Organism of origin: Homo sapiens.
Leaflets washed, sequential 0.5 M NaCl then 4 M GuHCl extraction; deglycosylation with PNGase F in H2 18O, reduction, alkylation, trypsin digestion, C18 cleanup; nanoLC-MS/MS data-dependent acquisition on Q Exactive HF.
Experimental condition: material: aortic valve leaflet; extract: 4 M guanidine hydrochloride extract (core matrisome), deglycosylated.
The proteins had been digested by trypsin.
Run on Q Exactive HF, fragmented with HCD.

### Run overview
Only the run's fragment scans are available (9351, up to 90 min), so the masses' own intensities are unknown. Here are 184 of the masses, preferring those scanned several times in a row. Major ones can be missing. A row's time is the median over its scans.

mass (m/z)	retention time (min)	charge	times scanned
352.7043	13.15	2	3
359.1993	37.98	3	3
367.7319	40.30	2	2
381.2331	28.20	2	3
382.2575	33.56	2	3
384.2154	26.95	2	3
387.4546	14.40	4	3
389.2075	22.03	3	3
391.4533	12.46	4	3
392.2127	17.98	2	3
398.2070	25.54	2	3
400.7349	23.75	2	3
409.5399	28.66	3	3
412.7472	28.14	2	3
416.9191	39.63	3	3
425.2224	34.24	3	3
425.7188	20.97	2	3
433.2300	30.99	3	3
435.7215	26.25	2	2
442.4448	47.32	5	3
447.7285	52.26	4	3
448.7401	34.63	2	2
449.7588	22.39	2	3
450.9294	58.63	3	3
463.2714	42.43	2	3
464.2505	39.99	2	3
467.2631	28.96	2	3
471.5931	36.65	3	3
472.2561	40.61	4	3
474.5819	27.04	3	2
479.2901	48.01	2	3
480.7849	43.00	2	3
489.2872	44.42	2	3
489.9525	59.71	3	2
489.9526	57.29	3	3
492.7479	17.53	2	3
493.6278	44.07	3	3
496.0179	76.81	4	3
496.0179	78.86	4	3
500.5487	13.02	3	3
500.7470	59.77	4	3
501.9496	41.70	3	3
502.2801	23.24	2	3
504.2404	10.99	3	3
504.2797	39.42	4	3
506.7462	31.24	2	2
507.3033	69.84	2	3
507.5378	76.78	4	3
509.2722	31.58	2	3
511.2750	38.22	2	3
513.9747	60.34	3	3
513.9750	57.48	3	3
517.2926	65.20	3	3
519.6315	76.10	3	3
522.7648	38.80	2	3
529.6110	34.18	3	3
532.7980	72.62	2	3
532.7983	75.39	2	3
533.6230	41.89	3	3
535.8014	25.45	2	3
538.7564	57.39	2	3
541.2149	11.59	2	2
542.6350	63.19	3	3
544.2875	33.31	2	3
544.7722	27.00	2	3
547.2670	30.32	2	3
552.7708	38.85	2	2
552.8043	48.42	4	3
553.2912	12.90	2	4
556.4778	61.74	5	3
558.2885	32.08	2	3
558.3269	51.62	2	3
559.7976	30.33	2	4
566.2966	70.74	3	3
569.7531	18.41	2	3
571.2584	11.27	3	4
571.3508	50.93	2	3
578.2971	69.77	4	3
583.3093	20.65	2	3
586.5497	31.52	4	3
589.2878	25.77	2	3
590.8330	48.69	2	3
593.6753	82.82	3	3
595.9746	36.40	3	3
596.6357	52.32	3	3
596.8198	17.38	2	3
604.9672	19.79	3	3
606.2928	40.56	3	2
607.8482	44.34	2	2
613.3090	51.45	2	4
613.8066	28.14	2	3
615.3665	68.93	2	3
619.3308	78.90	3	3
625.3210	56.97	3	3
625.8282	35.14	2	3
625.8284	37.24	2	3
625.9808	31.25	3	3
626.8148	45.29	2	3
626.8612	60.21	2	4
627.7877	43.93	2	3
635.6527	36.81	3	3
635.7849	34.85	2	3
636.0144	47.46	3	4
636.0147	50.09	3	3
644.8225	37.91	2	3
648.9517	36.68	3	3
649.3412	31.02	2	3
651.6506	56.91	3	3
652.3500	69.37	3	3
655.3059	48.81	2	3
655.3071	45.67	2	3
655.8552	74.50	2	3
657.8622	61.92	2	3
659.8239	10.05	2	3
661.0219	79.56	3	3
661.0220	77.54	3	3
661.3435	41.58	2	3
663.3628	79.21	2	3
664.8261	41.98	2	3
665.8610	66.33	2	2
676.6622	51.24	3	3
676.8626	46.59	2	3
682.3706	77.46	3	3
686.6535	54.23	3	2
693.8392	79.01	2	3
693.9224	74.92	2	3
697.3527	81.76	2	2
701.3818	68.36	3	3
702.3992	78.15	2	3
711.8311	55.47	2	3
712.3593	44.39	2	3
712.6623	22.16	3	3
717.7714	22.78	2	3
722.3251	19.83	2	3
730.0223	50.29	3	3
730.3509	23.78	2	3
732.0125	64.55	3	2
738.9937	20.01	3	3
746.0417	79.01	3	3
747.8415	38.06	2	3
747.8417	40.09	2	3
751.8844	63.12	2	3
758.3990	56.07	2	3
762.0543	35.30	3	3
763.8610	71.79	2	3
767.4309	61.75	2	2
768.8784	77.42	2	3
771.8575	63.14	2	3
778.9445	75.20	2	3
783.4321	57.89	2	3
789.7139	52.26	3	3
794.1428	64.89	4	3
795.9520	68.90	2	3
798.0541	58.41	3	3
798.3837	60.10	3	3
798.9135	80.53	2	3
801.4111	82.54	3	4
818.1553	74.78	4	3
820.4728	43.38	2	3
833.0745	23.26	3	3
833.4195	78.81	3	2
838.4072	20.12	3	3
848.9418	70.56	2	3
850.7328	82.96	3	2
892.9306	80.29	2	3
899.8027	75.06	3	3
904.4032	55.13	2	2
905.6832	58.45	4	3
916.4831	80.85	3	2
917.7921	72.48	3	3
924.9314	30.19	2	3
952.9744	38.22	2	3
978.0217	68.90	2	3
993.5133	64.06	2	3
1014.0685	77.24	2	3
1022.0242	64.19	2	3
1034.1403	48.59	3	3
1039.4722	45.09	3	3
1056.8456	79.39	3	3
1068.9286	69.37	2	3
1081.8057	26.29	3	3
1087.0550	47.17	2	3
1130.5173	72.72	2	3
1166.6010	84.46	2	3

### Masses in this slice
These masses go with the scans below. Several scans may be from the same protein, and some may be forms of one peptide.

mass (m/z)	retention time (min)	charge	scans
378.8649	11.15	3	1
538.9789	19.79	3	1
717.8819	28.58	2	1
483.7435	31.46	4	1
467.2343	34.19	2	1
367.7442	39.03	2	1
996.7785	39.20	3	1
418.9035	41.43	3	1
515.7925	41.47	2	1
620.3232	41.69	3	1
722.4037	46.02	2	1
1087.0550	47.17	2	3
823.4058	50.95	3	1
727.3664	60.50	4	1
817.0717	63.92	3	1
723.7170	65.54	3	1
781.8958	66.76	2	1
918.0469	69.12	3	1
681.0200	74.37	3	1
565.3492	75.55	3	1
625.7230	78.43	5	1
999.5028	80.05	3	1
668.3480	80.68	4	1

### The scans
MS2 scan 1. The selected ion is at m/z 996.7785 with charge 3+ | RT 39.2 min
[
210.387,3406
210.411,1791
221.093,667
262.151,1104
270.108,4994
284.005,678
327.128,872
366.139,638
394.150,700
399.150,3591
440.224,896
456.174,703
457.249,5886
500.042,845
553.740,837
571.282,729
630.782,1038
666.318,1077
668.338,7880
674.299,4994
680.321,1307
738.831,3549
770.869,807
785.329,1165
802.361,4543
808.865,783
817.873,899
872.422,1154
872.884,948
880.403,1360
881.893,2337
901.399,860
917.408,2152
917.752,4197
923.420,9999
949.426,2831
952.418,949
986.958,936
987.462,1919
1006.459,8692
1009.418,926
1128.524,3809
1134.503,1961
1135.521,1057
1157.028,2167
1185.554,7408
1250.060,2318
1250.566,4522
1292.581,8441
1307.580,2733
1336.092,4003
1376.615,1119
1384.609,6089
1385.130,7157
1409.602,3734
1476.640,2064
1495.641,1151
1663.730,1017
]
Best match: GYPGDEGGPGERGPPGVN[Deamidated]GTQGFQGC[Carbamidomethyl]PGQR isolated at M+2
ID confidence: 85%
Other candidates: none of these 15%
What each peak is: {"221.093": "b2", "270.108": "PGD internal", "399.150": "PGDE internal", "440.224": "y4-NH3", "456.174": "PGDEG internal", "457.249": "y4", "674.299": "y6", "785.329": "y7-NH3", "802.361": "y7", "949.426": "y8", "1006.459": "y9", "1134.503": "y10", "1157.028": "b24(2+)", "1292.581": "y12"}

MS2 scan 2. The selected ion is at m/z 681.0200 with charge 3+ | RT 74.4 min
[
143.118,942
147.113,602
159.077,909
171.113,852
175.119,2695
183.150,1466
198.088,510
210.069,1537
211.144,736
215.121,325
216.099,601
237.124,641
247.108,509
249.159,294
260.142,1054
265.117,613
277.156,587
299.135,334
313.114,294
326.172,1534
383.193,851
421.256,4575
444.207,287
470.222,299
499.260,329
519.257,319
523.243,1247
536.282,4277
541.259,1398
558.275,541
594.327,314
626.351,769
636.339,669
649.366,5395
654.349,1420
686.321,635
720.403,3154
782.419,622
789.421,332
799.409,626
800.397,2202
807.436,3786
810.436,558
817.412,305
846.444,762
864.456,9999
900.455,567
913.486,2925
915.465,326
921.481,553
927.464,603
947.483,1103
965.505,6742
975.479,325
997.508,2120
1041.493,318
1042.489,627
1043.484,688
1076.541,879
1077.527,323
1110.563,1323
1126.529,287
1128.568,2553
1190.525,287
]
Best match: MKPLDGSALYTGSALDFVR
ID confidence: 99%
Other candidates: -
What each peak is: {"159.077": "SA internal", "175.119": "y1", "183.150": "PL-CO internal", "198.088": "GSA-H2O internal", "211.144": "PL internal", "216.099": "GSA internal", "237.124": "YT-CO internal", "247.108": "YT-H2O internal", "249.159": "LY-CO internal", "260.142": "b2", "265.117": "YT internal", "277.156": "LY internal", "326.172": "PLD internal", "383.193": "PLDG internal", "421.256": "y3", "470.222": "PLDGS internal", "519.257": "y4-NH3", "536.282": "y4", "541.259": "PLDGSA internal", "649.366": "y5", "720.403": "y6", "789.421": "y7-H2O", "800.397": "b8", "807.436": "y7", "846.444": "y8-H2O", "864.456": "y8", "913.486": "b9", "965.505": "y9", "1076.541": "b10", "1110.563": "y10-H2O", "1128.568": "y10"}

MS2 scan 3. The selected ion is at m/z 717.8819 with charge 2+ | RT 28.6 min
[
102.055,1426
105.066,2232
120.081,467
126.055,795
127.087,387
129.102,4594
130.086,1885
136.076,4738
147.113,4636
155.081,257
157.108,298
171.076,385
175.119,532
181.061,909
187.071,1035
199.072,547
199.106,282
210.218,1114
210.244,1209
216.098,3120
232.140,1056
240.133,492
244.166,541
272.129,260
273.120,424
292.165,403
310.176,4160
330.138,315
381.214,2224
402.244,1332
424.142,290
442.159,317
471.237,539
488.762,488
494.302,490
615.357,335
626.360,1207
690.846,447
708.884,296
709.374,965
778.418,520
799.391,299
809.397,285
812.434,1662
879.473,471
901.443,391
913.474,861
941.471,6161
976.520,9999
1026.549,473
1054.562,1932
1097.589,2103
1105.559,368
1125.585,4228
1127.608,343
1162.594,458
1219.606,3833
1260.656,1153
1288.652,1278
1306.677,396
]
Best match: RQVLEGEEIAYK
ID confidence: 99%
Other candidates: -
What each peak is: {"102.055": "E immonium", "129.102": "y1-H2O", "130.086": "y1-NH3", "136.076": "Y immonium", "147.113": "y1", "187.071": "EG internal", "292.165": "y2-H2O", "310.176": "y2", "381.214": "y3", "471.237": "b8(2+)", "494.302": "y4", "626.360": "b5", "708.884": "precursor-H2O(2+)", "709.374": "precursor-NH3(2+)", "809.397": "y7", "812.434": "b7", "913.474": "a8", "941.471": "b8", "1054.562": "b9", "1097.589": "a10", "1125.585": "b10", "1260.656": "y11-H2O", "1288.652": "b11"}

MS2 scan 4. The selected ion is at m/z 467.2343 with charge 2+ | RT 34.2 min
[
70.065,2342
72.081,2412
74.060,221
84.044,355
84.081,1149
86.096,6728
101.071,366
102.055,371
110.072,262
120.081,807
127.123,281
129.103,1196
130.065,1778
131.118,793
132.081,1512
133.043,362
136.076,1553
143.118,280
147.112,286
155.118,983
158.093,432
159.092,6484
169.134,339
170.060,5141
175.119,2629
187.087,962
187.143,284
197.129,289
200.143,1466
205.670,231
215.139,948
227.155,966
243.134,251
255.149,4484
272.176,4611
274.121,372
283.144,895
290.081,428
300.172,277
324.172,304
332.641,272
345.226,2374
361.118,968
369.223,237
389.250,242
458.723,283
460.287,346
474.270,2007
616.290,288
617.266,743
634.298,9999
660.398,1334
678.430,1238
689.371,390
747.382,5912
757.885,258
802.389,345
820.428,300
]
Best match: WLC[Carbamidomethyl]EAVR
ID confidence: 99%
Other candidates: -
What each peak is: {"72.081": "V immonium", "84.044": "E-H2O immonium", "86.096": "L/I immonium", "102.055": "E immonium", "133.043": "C(cam) immonium", "158.093": "y1-NH3", "159.092": "W immonium", "175.119": "y1", "272.176": "a2", "274.121": "LC[Carbamidomethyl] internal", "290.081": "C[Carbamidomethyl]E internal", "300.172": "b2", "345.226": "y3", "361.118": "C[Carbamidomethyl]EA internal", "458.723": "precursor-NH3(2+)", "474.270": "y4", "616.290": "y5-H2O", "617.266": "y5-NH3", "634.298": "y5", "747.382": "y6"}

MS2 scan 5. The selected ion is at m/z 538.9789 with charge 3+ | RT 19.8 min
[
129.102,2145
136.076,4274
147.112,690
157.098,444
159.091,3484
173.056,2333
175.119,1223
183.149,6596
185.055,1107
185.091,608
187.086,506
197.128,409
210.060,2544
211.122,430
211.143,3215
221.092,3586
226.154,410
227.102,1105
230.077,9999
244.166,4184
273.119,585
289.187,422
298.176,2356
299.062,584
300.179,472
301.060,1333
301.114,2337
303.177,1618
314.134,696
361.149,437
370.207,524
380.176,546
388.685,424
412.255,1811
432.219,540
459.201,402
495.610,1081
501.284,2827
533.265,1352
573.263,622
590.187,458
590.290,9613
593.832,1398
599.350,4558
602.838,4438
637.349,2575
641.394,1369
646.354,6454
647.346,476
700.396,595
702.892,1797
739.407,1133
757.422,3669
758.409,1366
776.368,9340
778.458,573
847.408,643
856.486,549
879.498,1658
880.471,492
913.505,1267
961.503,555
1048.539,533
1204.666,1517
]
Best match: IPLSPEVTHTKPAPK
ID confidence: 99%
Other candidates: -
What each peak is: {"129.102": "y1-H2O", "147.112": "y1", "183.149": "a2", "211.143": "b2", "226.154": "y2-H2O", "244.166": "y2", "298.176": "y3-NH3", "314.134": "SPE internal", "412.255": "y4", "501.284": "y14(3+)", "593.832": "b11-NH3(2+)", "602.838": "y11(2+)", "637.349": "b6", "641.394": "y6", "646.354": "y12(2+)", "702.892": "y13(2+)", "778.458": "y7", "879.498": "y8", "1204.666": "y11"}
Likely also present: DGGAWGTEQR/2 at m/z 538.74, with b2 173.056, y1 175.119, b3 230.077, b4 301.114, y2 303.177, y3 432.219, y4 533.265, y5 590.290, y6 776.368, y7 847.408

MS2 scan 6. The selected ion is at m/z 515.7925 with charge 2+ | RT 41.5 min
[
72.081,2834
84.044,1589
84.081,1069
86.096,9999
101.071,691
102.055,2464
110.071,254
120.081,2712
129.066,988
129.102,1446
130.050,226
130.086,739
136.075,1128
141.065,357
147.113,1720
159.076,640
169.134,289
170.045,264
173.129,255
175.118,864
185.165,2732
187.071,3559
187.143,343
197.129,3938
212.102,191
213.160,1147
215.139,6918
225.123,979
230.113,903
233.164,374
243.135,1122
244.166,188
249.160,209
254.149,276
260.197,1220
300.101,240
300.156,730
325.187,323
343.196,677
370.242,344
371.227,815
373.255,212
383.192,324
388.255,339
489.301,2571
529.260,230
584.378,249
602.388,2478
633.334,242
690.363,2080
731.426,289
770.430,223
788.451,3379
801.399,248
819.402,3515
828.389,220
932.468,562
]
Best match: EIGELTQLK
ID confidence: 99%
Other candidates: -
What each peak is: {"84.044": "E-H2O immonium", "84.081": "K-NH3 immonium", "86.096": "L/I immonium", "101.071": "Q immonium", "102.055": "a1", "129.102": "y1-H2O", "130.086": "y1-NH3", "147.113": "y1", "159.076": "GE-CO internal", "187.071": "GE internal", "212.102": "TQ-H2O internal", "215.139": "a2", "225.123": "b2-H2O", "230.113": "TQ internal", "243.135": "b2", "260.197": "y2", "300.156": "b3", "325.187": "LTQ-H2O internal", "343.196": "LTQ internal", "370.242": "y3-H2O", "371.227": "y3-NH3", "388.255": "y3", "489.301": "y4", "584.378": "y5-H2O", "602.388": "y5", "731.426": "y6", "788.451": "y7"}

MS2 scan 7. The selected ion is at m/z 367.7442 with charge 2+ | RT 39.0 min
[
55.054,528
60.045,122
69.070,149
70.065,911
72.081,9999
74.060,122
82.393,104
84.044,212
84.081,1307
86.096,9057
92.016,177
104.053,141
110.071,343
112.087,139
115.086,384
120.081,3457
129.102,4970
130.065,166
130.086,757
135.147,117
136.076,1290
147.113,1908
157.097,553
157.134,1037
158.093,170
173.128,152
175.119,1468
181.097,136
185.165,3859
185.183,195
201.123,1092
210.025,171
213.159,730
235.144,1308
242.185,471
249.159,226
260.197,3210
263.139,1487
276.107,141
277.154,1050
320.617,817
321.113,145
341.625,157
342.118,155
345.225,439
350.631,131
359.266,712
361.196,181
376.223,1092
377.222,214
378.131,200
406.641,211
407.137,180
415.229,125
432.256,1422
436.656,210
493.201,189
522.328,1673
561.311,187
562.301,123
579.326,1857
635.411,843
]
Best match: none found

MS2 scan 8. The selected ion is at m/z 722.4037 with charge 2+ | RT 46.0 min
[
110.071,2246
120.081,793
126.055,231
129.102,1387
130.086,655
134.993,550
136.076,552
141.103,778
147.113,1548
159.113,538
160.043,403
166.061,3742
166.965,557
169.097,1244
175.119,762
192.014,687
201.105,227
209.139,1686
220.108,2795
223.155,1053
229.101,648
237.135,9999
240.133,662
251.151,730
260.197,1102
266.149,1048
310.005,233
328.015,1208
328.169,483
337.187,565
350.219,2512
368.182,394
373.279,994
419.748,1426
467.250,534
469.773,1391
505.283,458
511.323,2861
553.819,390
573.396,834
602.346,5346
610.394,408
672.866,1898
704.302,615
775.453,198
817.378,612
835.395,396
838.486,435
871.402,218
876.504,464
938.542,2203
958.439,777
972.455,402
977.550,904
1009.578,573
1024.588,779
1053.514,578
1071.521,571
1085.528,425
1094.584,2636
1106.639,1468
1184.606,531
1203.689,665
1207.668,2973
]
Best match: VHIN[Deamidated]TTSDSILLK isolated at M+2
ID confidence: 75%
Other candidates: VHINTTSDSILLK isolated at M+3 10%
Deamidation and a 13C precursor both add about 1 Da.
What each peak is (best match): {"110.071": "H immonium", "129.102": "y1-H2O", "130.086": "y1-NH3", "147.113": "y1", "209.139": "a2", "237.135": "b2", "260.197": "y2", "350.219": "b3", "373.279": "y3", "573.396": "y5", "775.453": "y7", "876.504": "y8", "977.550": "y9"}

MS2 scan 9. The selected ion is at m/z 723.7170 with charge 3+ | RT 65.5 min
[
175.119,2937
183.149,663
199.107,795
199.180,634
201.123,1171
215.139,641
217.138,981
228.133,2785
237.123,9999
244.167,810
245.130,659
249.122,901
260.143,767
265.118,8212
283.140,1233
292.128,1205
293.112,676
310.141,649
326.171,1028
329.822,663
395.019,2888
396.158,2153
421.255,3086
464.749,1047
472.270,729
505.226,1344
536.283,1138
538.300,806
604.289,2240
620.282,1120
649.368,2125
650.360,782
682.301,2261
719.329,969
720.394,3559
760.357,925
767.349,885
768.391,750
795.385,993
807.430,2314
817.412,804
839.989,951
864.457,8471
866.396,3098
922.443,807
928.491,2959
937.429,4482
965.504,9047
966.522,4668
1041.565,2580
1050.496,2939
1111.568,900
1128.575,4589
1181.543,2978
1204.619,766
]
Relative to scan 2, this peptide measures about 128.09 Da heavier. Shared peaks include that scan's y1, y3, y4, y5, y7, y8, y9 and y10. Moved by the same mass: that scan's b8 to 928.491 (b9 here), b9 to 1041.565 (b10 here).
Best match: KMKPLDGSALYTGSALDFVR
ID confidence: 99%
Other candidates: -
What each peak is: {"175.119": "y1", "260.143": "b2", "326.171": "PLD internal", "421.255": "y3", "464.749": "b9(2+)", "536.283": "y4", "649.368": "y5", "807.430": "y7", "864.457": "y8", "928.491": "b9", "965.504": "y9", "1041.565": "b10", "1128.575": "y10"}
Likely also present: TYMLAFDVNDEK/2 at m/z 723.33, with b2 265.118, b3 396.158, y4 505.226, y5 604.289, y8 937.429, y10 1181.543

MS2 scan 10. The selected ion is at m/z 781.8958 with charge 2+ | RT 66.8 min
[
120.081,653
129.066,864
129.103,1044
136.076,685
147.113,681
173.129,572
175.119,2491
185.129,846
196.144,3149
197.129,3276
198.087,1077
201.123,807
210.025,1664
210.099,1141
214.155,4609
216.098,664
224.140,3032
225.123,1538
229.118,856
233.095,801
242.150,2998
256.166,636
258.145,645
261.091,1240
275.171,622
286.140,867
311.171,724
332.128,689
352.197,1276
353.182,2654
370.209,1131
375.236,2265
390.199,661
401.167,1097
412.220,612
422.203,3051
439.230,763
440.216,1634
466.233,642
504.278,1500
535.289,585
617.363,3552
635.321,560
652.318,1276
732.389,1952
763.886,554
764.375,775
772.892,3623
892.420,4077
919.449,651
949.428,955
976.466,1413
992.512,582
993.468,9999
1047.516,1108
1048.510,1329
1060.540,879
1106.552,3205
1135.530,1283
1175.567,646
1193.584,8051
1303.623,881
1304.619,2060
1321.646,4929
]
Best match: QLQSLTC[Carbamidomethyl]DLESLR
ID confidence: 99%
Other candidates: -
What each peak is: {"173.129": "SL-CO internal", "175.119": "y1", "198.087": "QS-H2O internal", "201.123": "SL internal", "214.155": "a2", "216.098": "QS internal", "224.140": "b2-H2O", "225.123": "b2-NH3", "229.118": "DL internal", "242.150": "b2", "352.197": "b3-H2O", "353.182": "b3-NH3", "370.209": "b3", "375.236": "y3", "439.230": "b4-H2O", "440.216": "b4-NH3", "504.278": "y4", "617.363": "y5", "652.318": "y11-H2O(2+)", "732.389": "y6", "772.892": "precursor-H2O(2+)", "892.420": "y7", "993.468": "y8", "1106.552": "y9", "1175.567": "y10-H2O", "1193.584": "y10", "1303.623": "y11-H2O", "1304.619": "y11-NH3", "1321.646": "y11"}

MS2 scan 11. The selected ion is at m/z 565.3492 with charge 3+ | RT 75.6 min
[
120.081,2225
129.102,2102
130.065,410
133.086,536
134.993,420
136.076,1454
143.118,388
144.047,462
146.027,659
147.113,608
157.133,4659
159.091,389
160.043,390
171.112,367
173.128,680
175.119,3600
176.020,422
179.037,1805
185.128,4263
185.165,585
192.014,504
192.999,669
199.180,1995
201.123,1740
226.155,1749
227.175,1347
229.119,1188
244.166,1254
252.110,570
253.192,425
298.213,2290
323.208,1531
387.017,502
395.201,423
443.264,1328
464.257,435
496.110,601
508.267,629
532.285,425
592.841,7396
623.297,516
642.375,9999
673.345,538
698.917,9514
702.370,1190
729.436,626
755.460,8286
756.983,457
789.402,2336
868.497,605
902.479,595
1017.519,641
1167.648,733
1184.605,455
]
Best match: ALILVGLERVVNLER
ID confidence: 99%
Other candidates: -
What each peak is: {"143.118": "GL-CO internal", "157.133": "a2", "171.112": "GL internal", "175.119": "y1", "185.128": "b2", "199.180": "LI-CO internal", "227.175": "LI internal", "298.213": "b3", "443.264": "y7(2+)", "592.841": "y10(2+)", "642.375": "y11(2+)", "698.917": "y12(2+)", "755.460": "y13(2+)", "868.497": "y7-NH3", "1167.648": "y10-NH3"}

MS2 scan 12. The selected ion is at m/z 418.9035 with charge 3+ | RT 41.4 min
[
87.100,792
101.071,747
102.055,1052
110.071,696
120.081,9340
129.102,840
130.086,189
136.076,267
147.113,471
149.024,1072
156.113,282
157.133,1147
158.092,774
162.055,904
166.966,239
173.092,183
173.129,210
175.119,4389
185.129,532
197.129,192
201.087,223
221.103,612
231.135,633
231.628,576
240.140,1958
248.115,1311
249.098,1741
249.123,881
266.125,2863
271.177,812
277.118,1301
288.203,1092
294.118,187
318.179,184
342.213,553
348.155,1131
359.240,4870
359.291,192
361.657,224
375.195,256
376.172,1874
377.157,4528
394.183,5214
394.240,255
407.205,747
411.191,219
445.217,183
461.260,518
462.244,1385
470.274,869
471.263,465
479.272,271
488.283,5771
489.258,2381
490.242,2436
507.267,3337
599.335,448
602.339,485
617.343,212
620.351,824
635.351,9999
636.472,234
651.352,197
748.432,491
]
Best match: QHQIIFEAIR
ID confidence: 99%
Other candidates: -
What each peak is: {"101.071": "a1", "102.055": "E immonium", "110.071": "H immonium", "120.081": "F immonium", "157.133": "AI-CO internal", "158.092": "y1-NH3", "173.092": "EA-CO internal", "175.119": "y1", "185.129": "AI internal", "201.087": "EA internal", "248.115": "b2-H2O", "249.098": "b2-NH3", "249.123": "FE-CO internal", "266.125": "b2", "271.177": "y2-NH3", "277.118": "FE internal", "288.203": "y2", "318.179": "y5(2+)", "342.213": "y3-NH3", "348.155": "FEA internal", "359.240": "y3", "376.172": "b3-H2O", "377.157": "b3-NH3", "394.183": "b3", "470.274": "y4-H2O", "479.272": "a4", "488.283": "y4", "489.258": "b4-H2O", "490.242": "b4-NH3", "507.267": "b4", "602.339": "b5-H2O", "617.343": "y5-H2O", "620.351": "b5", "635.351": "y5", "748.432": "y6"}

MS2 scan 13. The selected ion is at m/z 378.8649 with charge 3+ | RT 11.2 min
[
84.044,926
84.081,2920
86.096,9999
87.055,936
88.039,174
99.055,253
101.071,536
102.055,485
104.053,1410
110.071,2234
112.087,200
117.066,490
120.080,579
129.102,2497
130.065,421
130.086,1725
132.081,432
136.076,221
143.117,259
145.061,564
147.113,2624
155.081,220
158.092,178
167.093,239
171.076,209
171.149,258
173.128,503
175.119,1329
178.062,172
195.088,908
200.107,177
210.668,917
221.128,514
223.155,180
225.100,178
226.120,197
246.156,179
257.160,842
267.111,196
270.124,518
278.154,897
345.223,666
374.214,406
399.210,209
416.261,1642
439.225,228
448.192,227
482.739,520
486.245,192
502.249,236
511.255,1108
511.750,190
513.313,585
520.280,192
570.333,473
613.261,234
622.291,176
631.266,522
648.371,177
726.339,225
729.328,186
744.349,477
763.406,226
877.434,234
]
Best match: LGSNDKEIMK
ID confidence: 99%
Other candidates: -
What each peak is: {"84.044": "E-H2O immonium", "84.081": "K-NH3 immonium", "86.096": "L/I immonium", "87.055": "N immonium", "88.039": "D immonium", "102.055": "E immonium", "104.053": "M immonium", "117.066": "GS-CO internal", "129.102": "y1-H2O", "130.086": "y1-NH3", "143.117": "a2", "145.061": "GS internal", "147.113": "y1", "278.154": "y2", "374.214": "y3-NH3", "439.225": "y7(2+)", "482.739": "y8(2+)", "502.249": "y9-H2O(2+)", "511.255": "y9(2+)", "520.280": "y4", "648.371": "y5", "726.339": "b7-H2O", "744.349": "b7", "763.406": "y6", "877.434": "y7"}

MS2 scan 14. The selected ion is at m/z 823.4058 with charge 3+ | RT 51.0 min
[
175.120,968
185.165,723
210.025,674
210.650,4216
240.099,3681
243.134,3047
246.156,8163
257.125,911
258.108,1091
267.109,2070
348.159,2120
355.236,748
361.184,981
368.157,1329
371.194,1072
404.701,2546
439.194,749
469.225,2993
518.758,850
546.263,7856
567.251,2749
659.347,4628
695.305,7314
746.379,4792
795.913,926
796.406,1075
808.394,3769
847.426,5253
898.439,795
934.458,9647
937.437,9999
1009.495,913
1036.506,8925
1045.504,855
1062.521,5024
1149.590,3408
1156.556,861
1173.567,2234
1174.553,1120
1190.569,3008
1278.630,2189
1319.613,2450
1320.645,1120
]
Best match: HETAQQLEVLEQQSTSLGQDAR
ID confidence: 99%
Other candidates: -
What each peak is: {"175.120": "y1", "240.099": "EQ-H2O internal", "243.134": "LE internal", "246.156": "y2", "257.125": "QQ internal", "258.108": "EQ internal", "267.109": "b2", "348.159": "b6(2+)", "361.184": "y3", "368.157": "b3", "371.194": "QLE internal", "404.701": "b7(2+)", "439.194": "b4", "469.225": "b8(2+)", "518.758": "b9(2+)", "546.263": "y5", "567.251": "b5", "659.347": "y6", "695.305": "b6", "746.379": "y7", "808.394": "b7", "847.426": "y8", "934.458": "y9", "937.437": "b8", "1036.506": "b9", "1062.521": "y10", "1149.590": "b10", "1190.569": "y11", "1278.630": "b11", "1319.613": "y12"}

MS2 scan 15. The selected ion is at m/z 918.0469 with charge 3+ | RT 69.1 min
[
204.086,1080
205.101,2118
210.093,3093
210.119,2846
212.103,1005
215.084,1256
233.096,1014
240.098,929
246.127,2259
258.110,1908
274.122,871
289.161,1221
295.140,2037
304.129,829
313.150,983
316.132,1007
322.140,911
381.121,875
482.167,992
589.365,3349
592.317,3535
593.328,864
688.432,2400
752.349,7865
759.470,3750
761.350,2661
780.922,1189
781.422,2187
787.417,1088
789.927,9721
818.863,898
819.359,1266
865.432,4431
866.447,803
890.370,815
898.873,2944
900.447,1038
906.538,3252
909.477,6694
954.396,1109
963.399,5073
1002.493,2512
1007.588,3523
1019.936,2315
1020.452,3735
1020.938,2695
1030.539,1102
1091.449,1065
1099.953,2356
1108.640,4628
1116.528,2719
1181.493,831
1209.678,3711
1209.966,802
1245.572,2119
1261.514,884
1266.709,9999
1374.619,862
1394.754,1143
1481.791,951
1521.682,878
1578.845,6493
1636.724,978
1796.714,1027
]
Best match: MTTGYC[Carbamidomethyl]IEC[Carbamidomethyl]DFEENHLC[Carbamidomethyl]GFVNR
ID confidence: 99%
Other candidates: -
What each peak is: {"205.101": "a2", "215.084": "b2-H2O", "233.096": "b2", "289.161": "y2", "304.129": "TGY-H2O internal", "316.132": "b3-H2O", "322.140": "TGY internal", "381.121": "GYC[Carbamidomethyl] internal", "482.167": "TGYC[Carbamidomethyl] internal", "592.317": "y5", "752.349": "y6", "761.350": "y12(2+)", "818.863": "y13(2+)", "819.359": "y13(2+) iso1", "865.432": "y7", "890.370": "y14-NH3(2+)", "898.873": "y14(2+)", "954.396": "y15-H2O(2+)", "963.399": "y15(2+)", "1002.493": "y8", "1019.936": "y16(2+)", "1091.449": "y17-NH3(2+)", "1099.953": "y17(2+)", "1116.528": "y9", "1181.493": "y18(2+)", "1245.572": "y10", "1374.619": "y11", "1521.682": "y12", "1636.724": "y13"}
Likely also present: QEPSQGTTTFAVTSILR/2 at m/z 918.48, with b2 258.110, y5 589.365, y6 688.432, y7 759.470, y8 906.538, y9 1007.588, y11 1209.678, y12 1266.709, y13 1394.754, y14 1481.791, y15 1578.845

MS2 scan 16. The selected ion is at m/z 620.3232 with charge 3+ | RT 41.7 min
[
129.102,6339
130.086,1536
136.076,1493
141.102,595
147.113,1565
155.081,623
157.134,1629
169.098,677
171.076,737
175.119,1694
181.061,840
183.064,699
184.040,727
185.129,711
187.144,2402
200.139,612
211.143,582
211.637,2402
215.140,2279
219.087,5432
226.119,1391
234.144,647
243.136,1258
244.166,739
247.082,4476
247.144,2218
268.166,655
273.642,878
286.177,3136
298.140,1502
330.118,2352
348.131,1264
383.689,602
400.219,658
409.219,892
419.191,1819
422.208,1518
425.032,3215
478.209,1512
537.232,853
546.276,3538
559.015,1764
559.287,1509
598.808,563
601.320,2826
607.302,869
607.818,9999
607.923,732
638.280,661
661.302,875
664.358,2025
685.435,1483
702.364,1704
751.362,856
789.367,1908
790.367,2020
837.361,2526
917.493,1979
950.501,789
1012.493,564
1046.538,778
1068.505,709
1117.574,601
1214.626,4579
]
Best match: N[Deamidated]ETLALPAESKTPEVEK isolated at M+2
ID confidence: 85%
Other candidates: none of these 15%
What each peak is: {"129.102": "y1-H2O", "130.086": "y1-NH3", "147.113": "y1", "268.166": "TLA-H2O internal", "286.177": "TLA internal", "298.140": "PAE internal", "559.287": "y10(2+)", "598.808": "y11-H2O(2+)", "601.320": "y5", "607.818": "y11(2+)", "664.358": "y12(2+)", "702.364": "y6", "917.493": "y8", "1046.538": "y9", "1117.574": "y10", "1214.626": "y11"}

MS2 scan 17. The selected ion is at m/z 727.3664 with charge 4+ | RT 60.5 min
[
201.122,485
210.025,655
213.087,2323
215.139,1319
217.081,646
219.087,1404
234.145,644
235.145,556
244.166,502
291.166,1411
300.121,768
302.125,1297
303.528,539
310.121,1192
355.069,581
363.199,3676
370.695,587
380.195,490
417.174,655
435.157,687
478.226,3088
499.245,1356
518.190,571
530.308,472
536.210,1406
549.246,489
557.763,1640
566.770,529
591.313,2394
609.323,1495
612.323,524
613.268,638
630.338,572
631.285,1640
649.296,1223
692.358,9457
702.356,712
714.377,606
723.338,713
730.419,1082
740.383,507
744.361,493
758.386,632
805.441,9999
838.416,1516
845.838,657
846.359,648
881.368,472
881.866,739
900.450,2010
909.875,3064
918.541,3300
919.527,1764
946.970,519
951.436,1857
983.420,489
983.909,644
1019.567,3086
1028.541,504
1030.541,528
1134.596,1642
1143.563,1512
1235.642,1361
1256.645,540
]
Best match: ELHHLQEQNVSNAFLDKGEFYIGSK isolated at M+3
ID confidence: 95%
Other candidates: -
What each peak is: {"215.139": "a2", "234.145": "y2", "291.166": "y3", "370.695": "b6-H2O(2+)", "380.195": "b3", "499.245": "b4-H2O", "612.323": "b5-H2O", "630.338": "b5", "702.356": "y12(2+)", "714.377": "y6", "740.383": "b6-H2O", "758.386": "b6", "838.416": "y15(2+)", "900.450": "y8", "1028.541": "y9", "1143.563": "y10", "1256.645": "y11"}

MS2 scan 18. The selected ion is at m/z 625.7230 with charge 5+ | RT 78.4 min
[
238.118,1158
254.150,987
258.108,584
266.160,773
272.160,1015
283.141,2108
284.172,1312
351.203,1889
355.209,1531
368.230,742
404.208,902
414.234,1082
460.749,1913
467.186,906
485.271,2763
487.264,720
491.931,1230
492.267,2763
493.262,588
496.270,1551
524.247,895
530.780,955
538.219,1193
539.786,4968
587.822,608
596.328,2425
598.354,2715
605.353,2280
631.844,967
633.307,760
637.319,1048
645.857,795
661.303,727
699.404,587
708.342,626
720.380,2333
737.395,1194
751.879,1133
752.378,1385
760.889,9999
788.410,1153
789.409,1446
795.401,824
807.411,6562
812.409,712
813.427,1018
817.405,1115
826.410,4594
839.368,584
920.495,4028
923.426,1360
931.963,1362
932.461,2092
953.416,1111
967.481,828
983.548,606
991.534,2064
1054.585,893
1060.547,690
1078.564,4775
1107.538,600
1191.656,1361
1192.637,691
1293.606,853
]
Best match: KVADALTNAVAHVDDMPNALSALSDLHAHK
ID confidence: 99%
Other candidates: -
What each peak is: {"254.150": "ALS-H2O internal", "258.108": "ADA internal", "266.160": "y2-H2O", "272.160": "ALS internal", "283.141": "PNA internal", "284.172": "y2", "355.209": "y3", "404.208": "y7(2+)", "414.234": "b4", "460.749": "y8(2+)", "467.186": "HVDD internal", "485.271": "b5", "487.264": "y9-H2O(2+)", "491.931": "y14(3+)", "492.267": "y4", "496.270": "y9(2+)", "530.780": "y10-H2O(2+)", "539.786": "y10(2+)", "587.822": "b12-NH3(2+)", "596.328": "b12(2+)", "598.354": "b6", "605.353": "y5", "631.844": "y12(2+)", "645.857": "b13(2+)", "699.404": "b7", "720.380": "y6", "737.395": "y14(2+)", "751.879": "b15-H2O(2+)", "752.378": "b15-NH3(2+)", "760.889": "b15(2+)", "789.409": "y7-H2O", "807.411": "y7", "817.405": "b16-H2O(2+)", "826.410": "b16(2+)", "920.495": "y8", "931.963": "b18(2+)", "932.461": "b18(2+) iso1", "967.481": "b19(2+)", "983.548": "b10", "991.534": "y9", "1054.585": "b11", "1060.547": "y10-H2O", "1078.564": "y10", "1191.656": "b12"}

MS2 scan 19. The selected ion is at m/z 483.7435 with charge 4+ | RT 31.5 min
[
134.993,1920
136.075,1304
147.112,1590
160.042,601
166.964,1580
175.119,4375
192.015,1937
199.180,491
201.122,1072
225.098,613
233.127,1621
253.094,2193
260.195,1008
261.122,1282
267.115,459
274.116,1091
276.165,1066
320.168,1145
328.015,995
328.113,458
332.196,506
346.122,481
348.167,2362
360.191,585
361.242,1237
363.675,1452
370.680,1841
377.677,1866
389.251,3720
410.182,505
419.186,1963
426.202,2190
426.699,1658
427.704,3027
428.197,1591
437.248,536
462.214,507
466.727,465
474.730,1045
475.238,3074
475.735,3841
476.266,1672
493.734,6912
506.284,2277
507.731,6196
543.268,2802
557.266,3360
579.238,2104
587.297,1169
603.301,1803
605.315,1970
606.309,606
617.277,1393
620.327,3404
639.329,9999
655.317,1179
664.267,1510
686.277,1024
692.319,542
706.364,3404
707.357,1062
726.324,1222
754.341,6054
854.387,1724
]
Best match: NMRSQHPYVLTEDTLK
ID confidence: 90%
Other candidates: -
What each peak is: {"136.075": "Y immonium", "147.112": "y1", "260.195": "y2", "328.113": "TED-H2O internal", "346.122": "TED internal", "360.191": "PYV internal", "361.242": "y3", "377.677": "b6(2+)", "426.202": "b7(2+)", "476.266": "y4", "507.731": "b8(2+)", "557.266": "b9(2+)", "587.297": "y5-H2O", "605.315": "y5", "617.277": "b5", "655.317": "b11-H2O(2+)", "706.364": "y6", "754.341": "b6"}

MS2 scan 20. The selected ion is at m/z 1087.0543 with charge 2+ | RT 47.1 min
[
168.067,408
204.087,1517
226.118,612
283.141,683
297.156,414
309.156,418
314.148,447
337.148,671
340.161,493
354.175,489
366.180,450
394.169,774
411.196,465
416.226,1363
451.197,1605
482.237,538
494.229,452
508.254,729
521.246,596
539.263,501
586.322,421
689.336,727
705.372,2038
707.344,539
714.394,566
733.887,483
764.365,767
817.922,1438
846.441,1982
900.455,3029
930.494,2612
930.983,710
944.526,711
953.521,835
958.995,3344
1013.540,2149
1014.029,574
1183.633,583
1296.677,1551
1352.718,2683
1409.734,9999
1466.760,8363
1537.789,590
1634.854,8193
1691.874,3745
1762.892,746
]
Best match: GAQGPAGPAGP[Oxidation]P[Oxidation]GLIGEQGISGPR
ID confidence: 90%
Other candidates: -
What each peak is: {"226.118": "GPA internal", "283.141": "QGP internal", "297.156": "AGPA internal", "314.148": "b4", "354.175": "AQGP internal", "394.169": "b5-NH3", "411.196": "b5", "416.226": "y4", "482.237": "b6", "521.246": "b7-H2O", "539.263": "b7", "586.322": "y6", "689.336": "b9-H2O", "705.372": "y14(2+)", "707.344": "b9", "714.394": "y7", "733.887": "y15(2+)", "764.365": "b10", "817.922": "y17(2+)", "846.441": "y18(2+)", "900.455": "y9", "930.494": "y20(2+)", "958.995": "y21(2+)", "1013.540": "y10", "1014.029": "y22-H2O(2+)", "1183.633": "y12", "1296.677": "y13", "1409.734": "y14", "1466.760": "y15", "1537.789": "y16", "1634.854": "y17", "1691.874": "y18", "1762.892": "y19"}

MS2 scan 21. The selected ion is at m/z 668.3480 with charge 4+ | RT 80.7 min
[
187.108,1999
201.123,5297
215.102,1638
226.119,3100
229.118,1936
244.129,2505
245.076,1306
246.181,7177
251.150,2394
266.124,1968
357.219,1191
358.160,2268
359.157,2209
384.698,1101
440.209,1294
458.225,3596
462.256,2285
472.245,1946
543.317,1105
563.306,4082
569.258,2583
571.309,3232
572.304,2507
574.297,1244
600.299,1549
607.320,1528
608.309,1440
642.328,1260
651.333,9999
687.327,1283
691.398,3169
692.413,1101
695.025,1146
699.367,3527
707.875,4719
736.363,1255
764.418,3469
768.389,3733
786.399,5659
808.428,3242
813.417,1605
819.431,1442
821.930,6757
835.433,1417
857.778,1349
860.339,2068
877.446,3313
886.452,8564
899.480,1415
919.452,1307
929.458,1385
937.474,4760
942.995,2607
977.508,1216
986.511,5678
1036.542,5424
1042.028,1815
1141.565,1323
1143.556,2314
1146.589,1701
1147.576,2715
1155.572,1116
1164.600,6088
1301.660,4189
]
Best match: VDKDLQSLEDILHQVEN[Deamidated]KTSEVK isolated at M+2
ID confidence: 65%
Other candidates: VDKDLQSLEDILHQ[Deamidated]VENKTSEVK isolated at M+2 15%; VDKDLQSLEDILHQVENKTSEVK isolated at M+3 5%
Deamidation and a 13C precursor both add about 1 Da.
What each peak is (best match): {"187.108": "a2", "215.102": "b2", "246.181": "y2", "358.160": "LED internal", "359.157": "DKD internal", "384.698": "b7-H2O(2+)", "440.209": "b4-H2O", "458.225": "b4", "462.256": "y4", "543.317": "a5", "563.306": "y5", "571.309": "b5", "691.398": "y6", "699.367": "b6", "768.389": "b7-H2O", "786.399": "b7", "899.480": "b8", "1143.556": "b10", "1147.576": "b20(2+)"}

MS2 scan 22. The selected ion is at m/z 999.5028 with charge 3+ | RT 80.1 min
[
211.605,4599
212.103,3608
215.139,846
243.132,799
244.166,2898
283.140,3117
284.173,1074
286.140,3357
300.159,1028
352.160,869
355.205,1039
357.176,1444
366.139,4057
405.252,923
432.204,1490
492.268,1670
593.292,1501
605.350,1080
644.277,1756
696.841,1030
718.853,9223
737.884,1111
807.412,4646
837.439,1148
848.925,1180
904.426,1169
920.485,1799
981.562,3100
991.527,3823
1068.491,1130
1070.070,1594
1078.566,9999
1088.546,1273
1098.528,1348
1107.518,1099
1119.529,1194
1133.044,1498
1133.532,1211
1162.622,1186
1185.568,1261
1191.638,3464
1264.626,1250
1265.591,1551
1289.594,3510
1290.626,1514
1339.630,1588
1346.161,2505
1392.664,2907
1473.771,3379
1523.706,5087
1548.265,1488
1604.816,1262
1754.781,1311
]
Against scan 18, this peptide measures about 128.09 Da lighter. Recurring here: that scan's y2, y3, y4, y5, y7, y8, y9 and y10. Moved by the same mass, divided by the ion's charge: scan 18's b4 to 286.140 (b3 here), b5 to 357.176 (b4 here), b15(2+) to 696.841 (b14(2+) here).
Best match: VADALTNAVAHVDDMPNALSALSDLHAHK
ID confidence: 99%
Other candidates: -
What each peak is: {"212.103": "PN internal", "215.139": "LT internal", "283.140": "PNA internal", "284.173": "y2", "286.140": "b3", "352.160": "HVD internal", "355.205": "y3", "357.176": "b4", "492.268": "y4", "605.350": "y5", "696.841": "b14(2+)", "807.412": "y7", "837.439": "b9-H2O", "920.485": "y8", "991.527": "y9", "1078.566": "y10", "1162.622": "b12", "1191.638": "y11", "1392.664": "b14", "1473.771": "y14", "1523.706": "b15", "1604.816": "y15"}

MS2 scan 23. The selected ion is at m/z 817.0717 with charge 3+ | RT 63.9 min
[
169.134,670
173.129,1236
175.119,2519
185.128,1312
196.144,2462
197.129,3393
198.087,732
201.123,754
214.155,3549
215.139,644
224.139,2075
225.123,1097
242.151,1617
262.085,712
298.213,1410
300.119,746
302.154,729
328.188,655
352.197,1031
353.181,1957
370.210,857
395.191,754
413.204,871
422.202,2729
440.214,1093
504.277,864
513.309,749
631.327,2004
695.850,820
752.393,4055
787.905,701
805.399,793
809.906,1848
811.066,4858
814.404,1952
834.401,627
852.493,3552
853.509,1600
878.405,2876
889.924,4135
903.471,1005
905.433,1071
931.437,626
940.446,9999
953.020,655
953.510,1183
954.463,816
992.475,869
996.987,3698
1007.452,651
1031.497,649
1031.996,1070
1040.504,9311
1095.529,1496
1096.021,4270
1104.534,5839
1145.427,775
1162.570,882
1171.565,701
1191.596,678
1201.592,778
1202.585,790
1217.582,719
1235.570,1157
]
Relative to scan 10, the neutral mass is about 886.42 Da heavier. Shared peaks include scan 10's b2, b3 and y1.
Best match: QLQSLTC[Carbamidomethyl]DLESLRGTNESLER
ID confidence: 99%
Other candidates: -
What each peak is: {"173.129": "SL-CO internal", "175.119": "y1", "197.129": "LT-H2O internal", "201.123": "SL internal", "214.155": "a2", "215.139": "LT internal", "224.139": "b2-H2O", "225.123": "b2-NH3", "242.151": "b2", "262.085": "TC[Carbamidomethyl] internal", "352.197": "b3-H2O", "353.181": "b3-NH3", "370.210": "b3", "440.214": "b4-NH3", "504.277": "y4", "631.327": "y11(2+)", "695.850": "y12(2+)", "752.393": "y13(2+)", "809.906": "y14(2+)", "811.066": "precursor-H2O(3+)", "889.924": "y15(2+)", "905.433": "y8", "931.437": "y16-H2O(2+)", "940.446": "y16(2+)", "996.987": "y17(2+)", "1031.497": "y18-H2O(2+)", "1031.996": "y18-NH3(2+)", "1040.504": "y18(2+)", "1095.529": "y19-H2O(2+)", "1096.021": "y19-NH3(2+)", "1104.534": "y19(2+)"}

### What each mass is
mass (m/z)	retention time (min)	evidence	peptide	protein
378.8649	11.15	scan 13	LGSNDKEIMK	TINAGL1
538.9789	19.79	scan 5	IPLSPEVTHTKPAPK	ABI3BP
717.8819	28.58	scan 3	RQVLEGEEIAYK	LMNB2
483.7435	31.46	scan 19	NMRSQHPYVLTEDTLK	COL6A3
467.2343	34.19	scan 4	WLC[Carbamidomethyl]EAVR	SFRP1
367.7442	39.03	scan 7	no label	-
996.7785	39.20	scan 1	GYPGDEGGPGERGPPGVN[Deamidated]GTQGFQGC[Carbamidomethyl]PGQR isolated at M+2	COL6A3
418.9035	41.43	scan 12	QHQIIFEAIR	MAMDC2
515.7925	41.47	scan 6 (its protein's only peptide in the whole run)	EIGELTQLK	RSU1 (rests on one peptide)
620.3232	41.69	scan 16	N[Deamidated]ETLALPAESKTPEVEK isolated at M+2	ABI3BP
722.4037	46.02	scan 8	VHIN[Deamidated]TTSDSILLK isolated at M+2 (uncertain)	ABI3BP
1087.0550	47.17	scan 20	GAQGPAGPAGP[Oxidation]P[Oxidation]GLIGEQGISGPR	COL6A3
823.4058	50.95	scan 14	HETAQQLEVLEQQSTSLGQDAR	LAMA5
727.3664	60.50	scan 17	ELHHLQEQNVSNAFLDKGEFYIGSK isolated at M+3	CP
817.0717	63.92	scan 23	QLQSLTC[Carbamidomethyl]DLESLRGTNESLER	GFAP
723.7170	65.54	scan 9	KMKPLDGSALYTGSALDFVR	COL6A3
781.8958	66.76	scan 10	QLQSLTC[Carbamidomethyl]DLESLR	GFAP
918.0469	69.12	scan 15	MTTGYC[Carbamidomethyl]IEC[Carbamidomethyl]DFEENHLC[Carbamidomethyl]GFVNR	MAMDC2
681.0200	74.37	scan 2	MKPLDGSALYTGSALDFVR	COL6A3
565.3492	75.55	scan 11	ALILVGLERVVNLER	COL6A3
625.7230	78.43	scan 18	KVADALTNAVAHVDDMPNALSALSDLHAHK	HBA1 (or a close relative)
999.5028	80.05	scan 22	VADALTNAVAHVDDMPNALSALSDLHAHK	HBA1 (or a close relative)
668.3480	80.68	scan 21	VDKDLQSLEDILHQVEN[Deamidated]KTSEVK isolated at M+2 (uncertain)	FGG

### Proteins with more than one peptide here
- Scans 1, 2, 9, 11, 19 and 20: 6 peptides of Collagen alpha-3(VI) chain (COL6A3, P12111). These scans cover residues 514-533, 1916-1931, 1976-1990, 2062-2091 and 2228-2251 of its 3177 residues.
- Scans 5, 8 and 16: 3 peptides of Target of Nesh-SH3 (ABI3BP, Q7Z7G0). These scans cover residues 34-46, 306-322 and 514-528 of its 1068 residues.
- Scans 10 and 23: 2 peptides of Glial fibrillary acidic protein (GFAP, P14136). These scans cover residues 288-308 of its 432 residues.
- Scans 12 and 15: 2 peptides of MAM domain-containing protein 2 (MAMDC2, Q7Z304). These scans cover residues 162-183 and 635-644 of its 686 residues.
- Scans 18 and 22: 2 peptides of Hemoglobin subunit alpha (HBA1, P69905). These scans cover residues 62-91 of its 142 residues.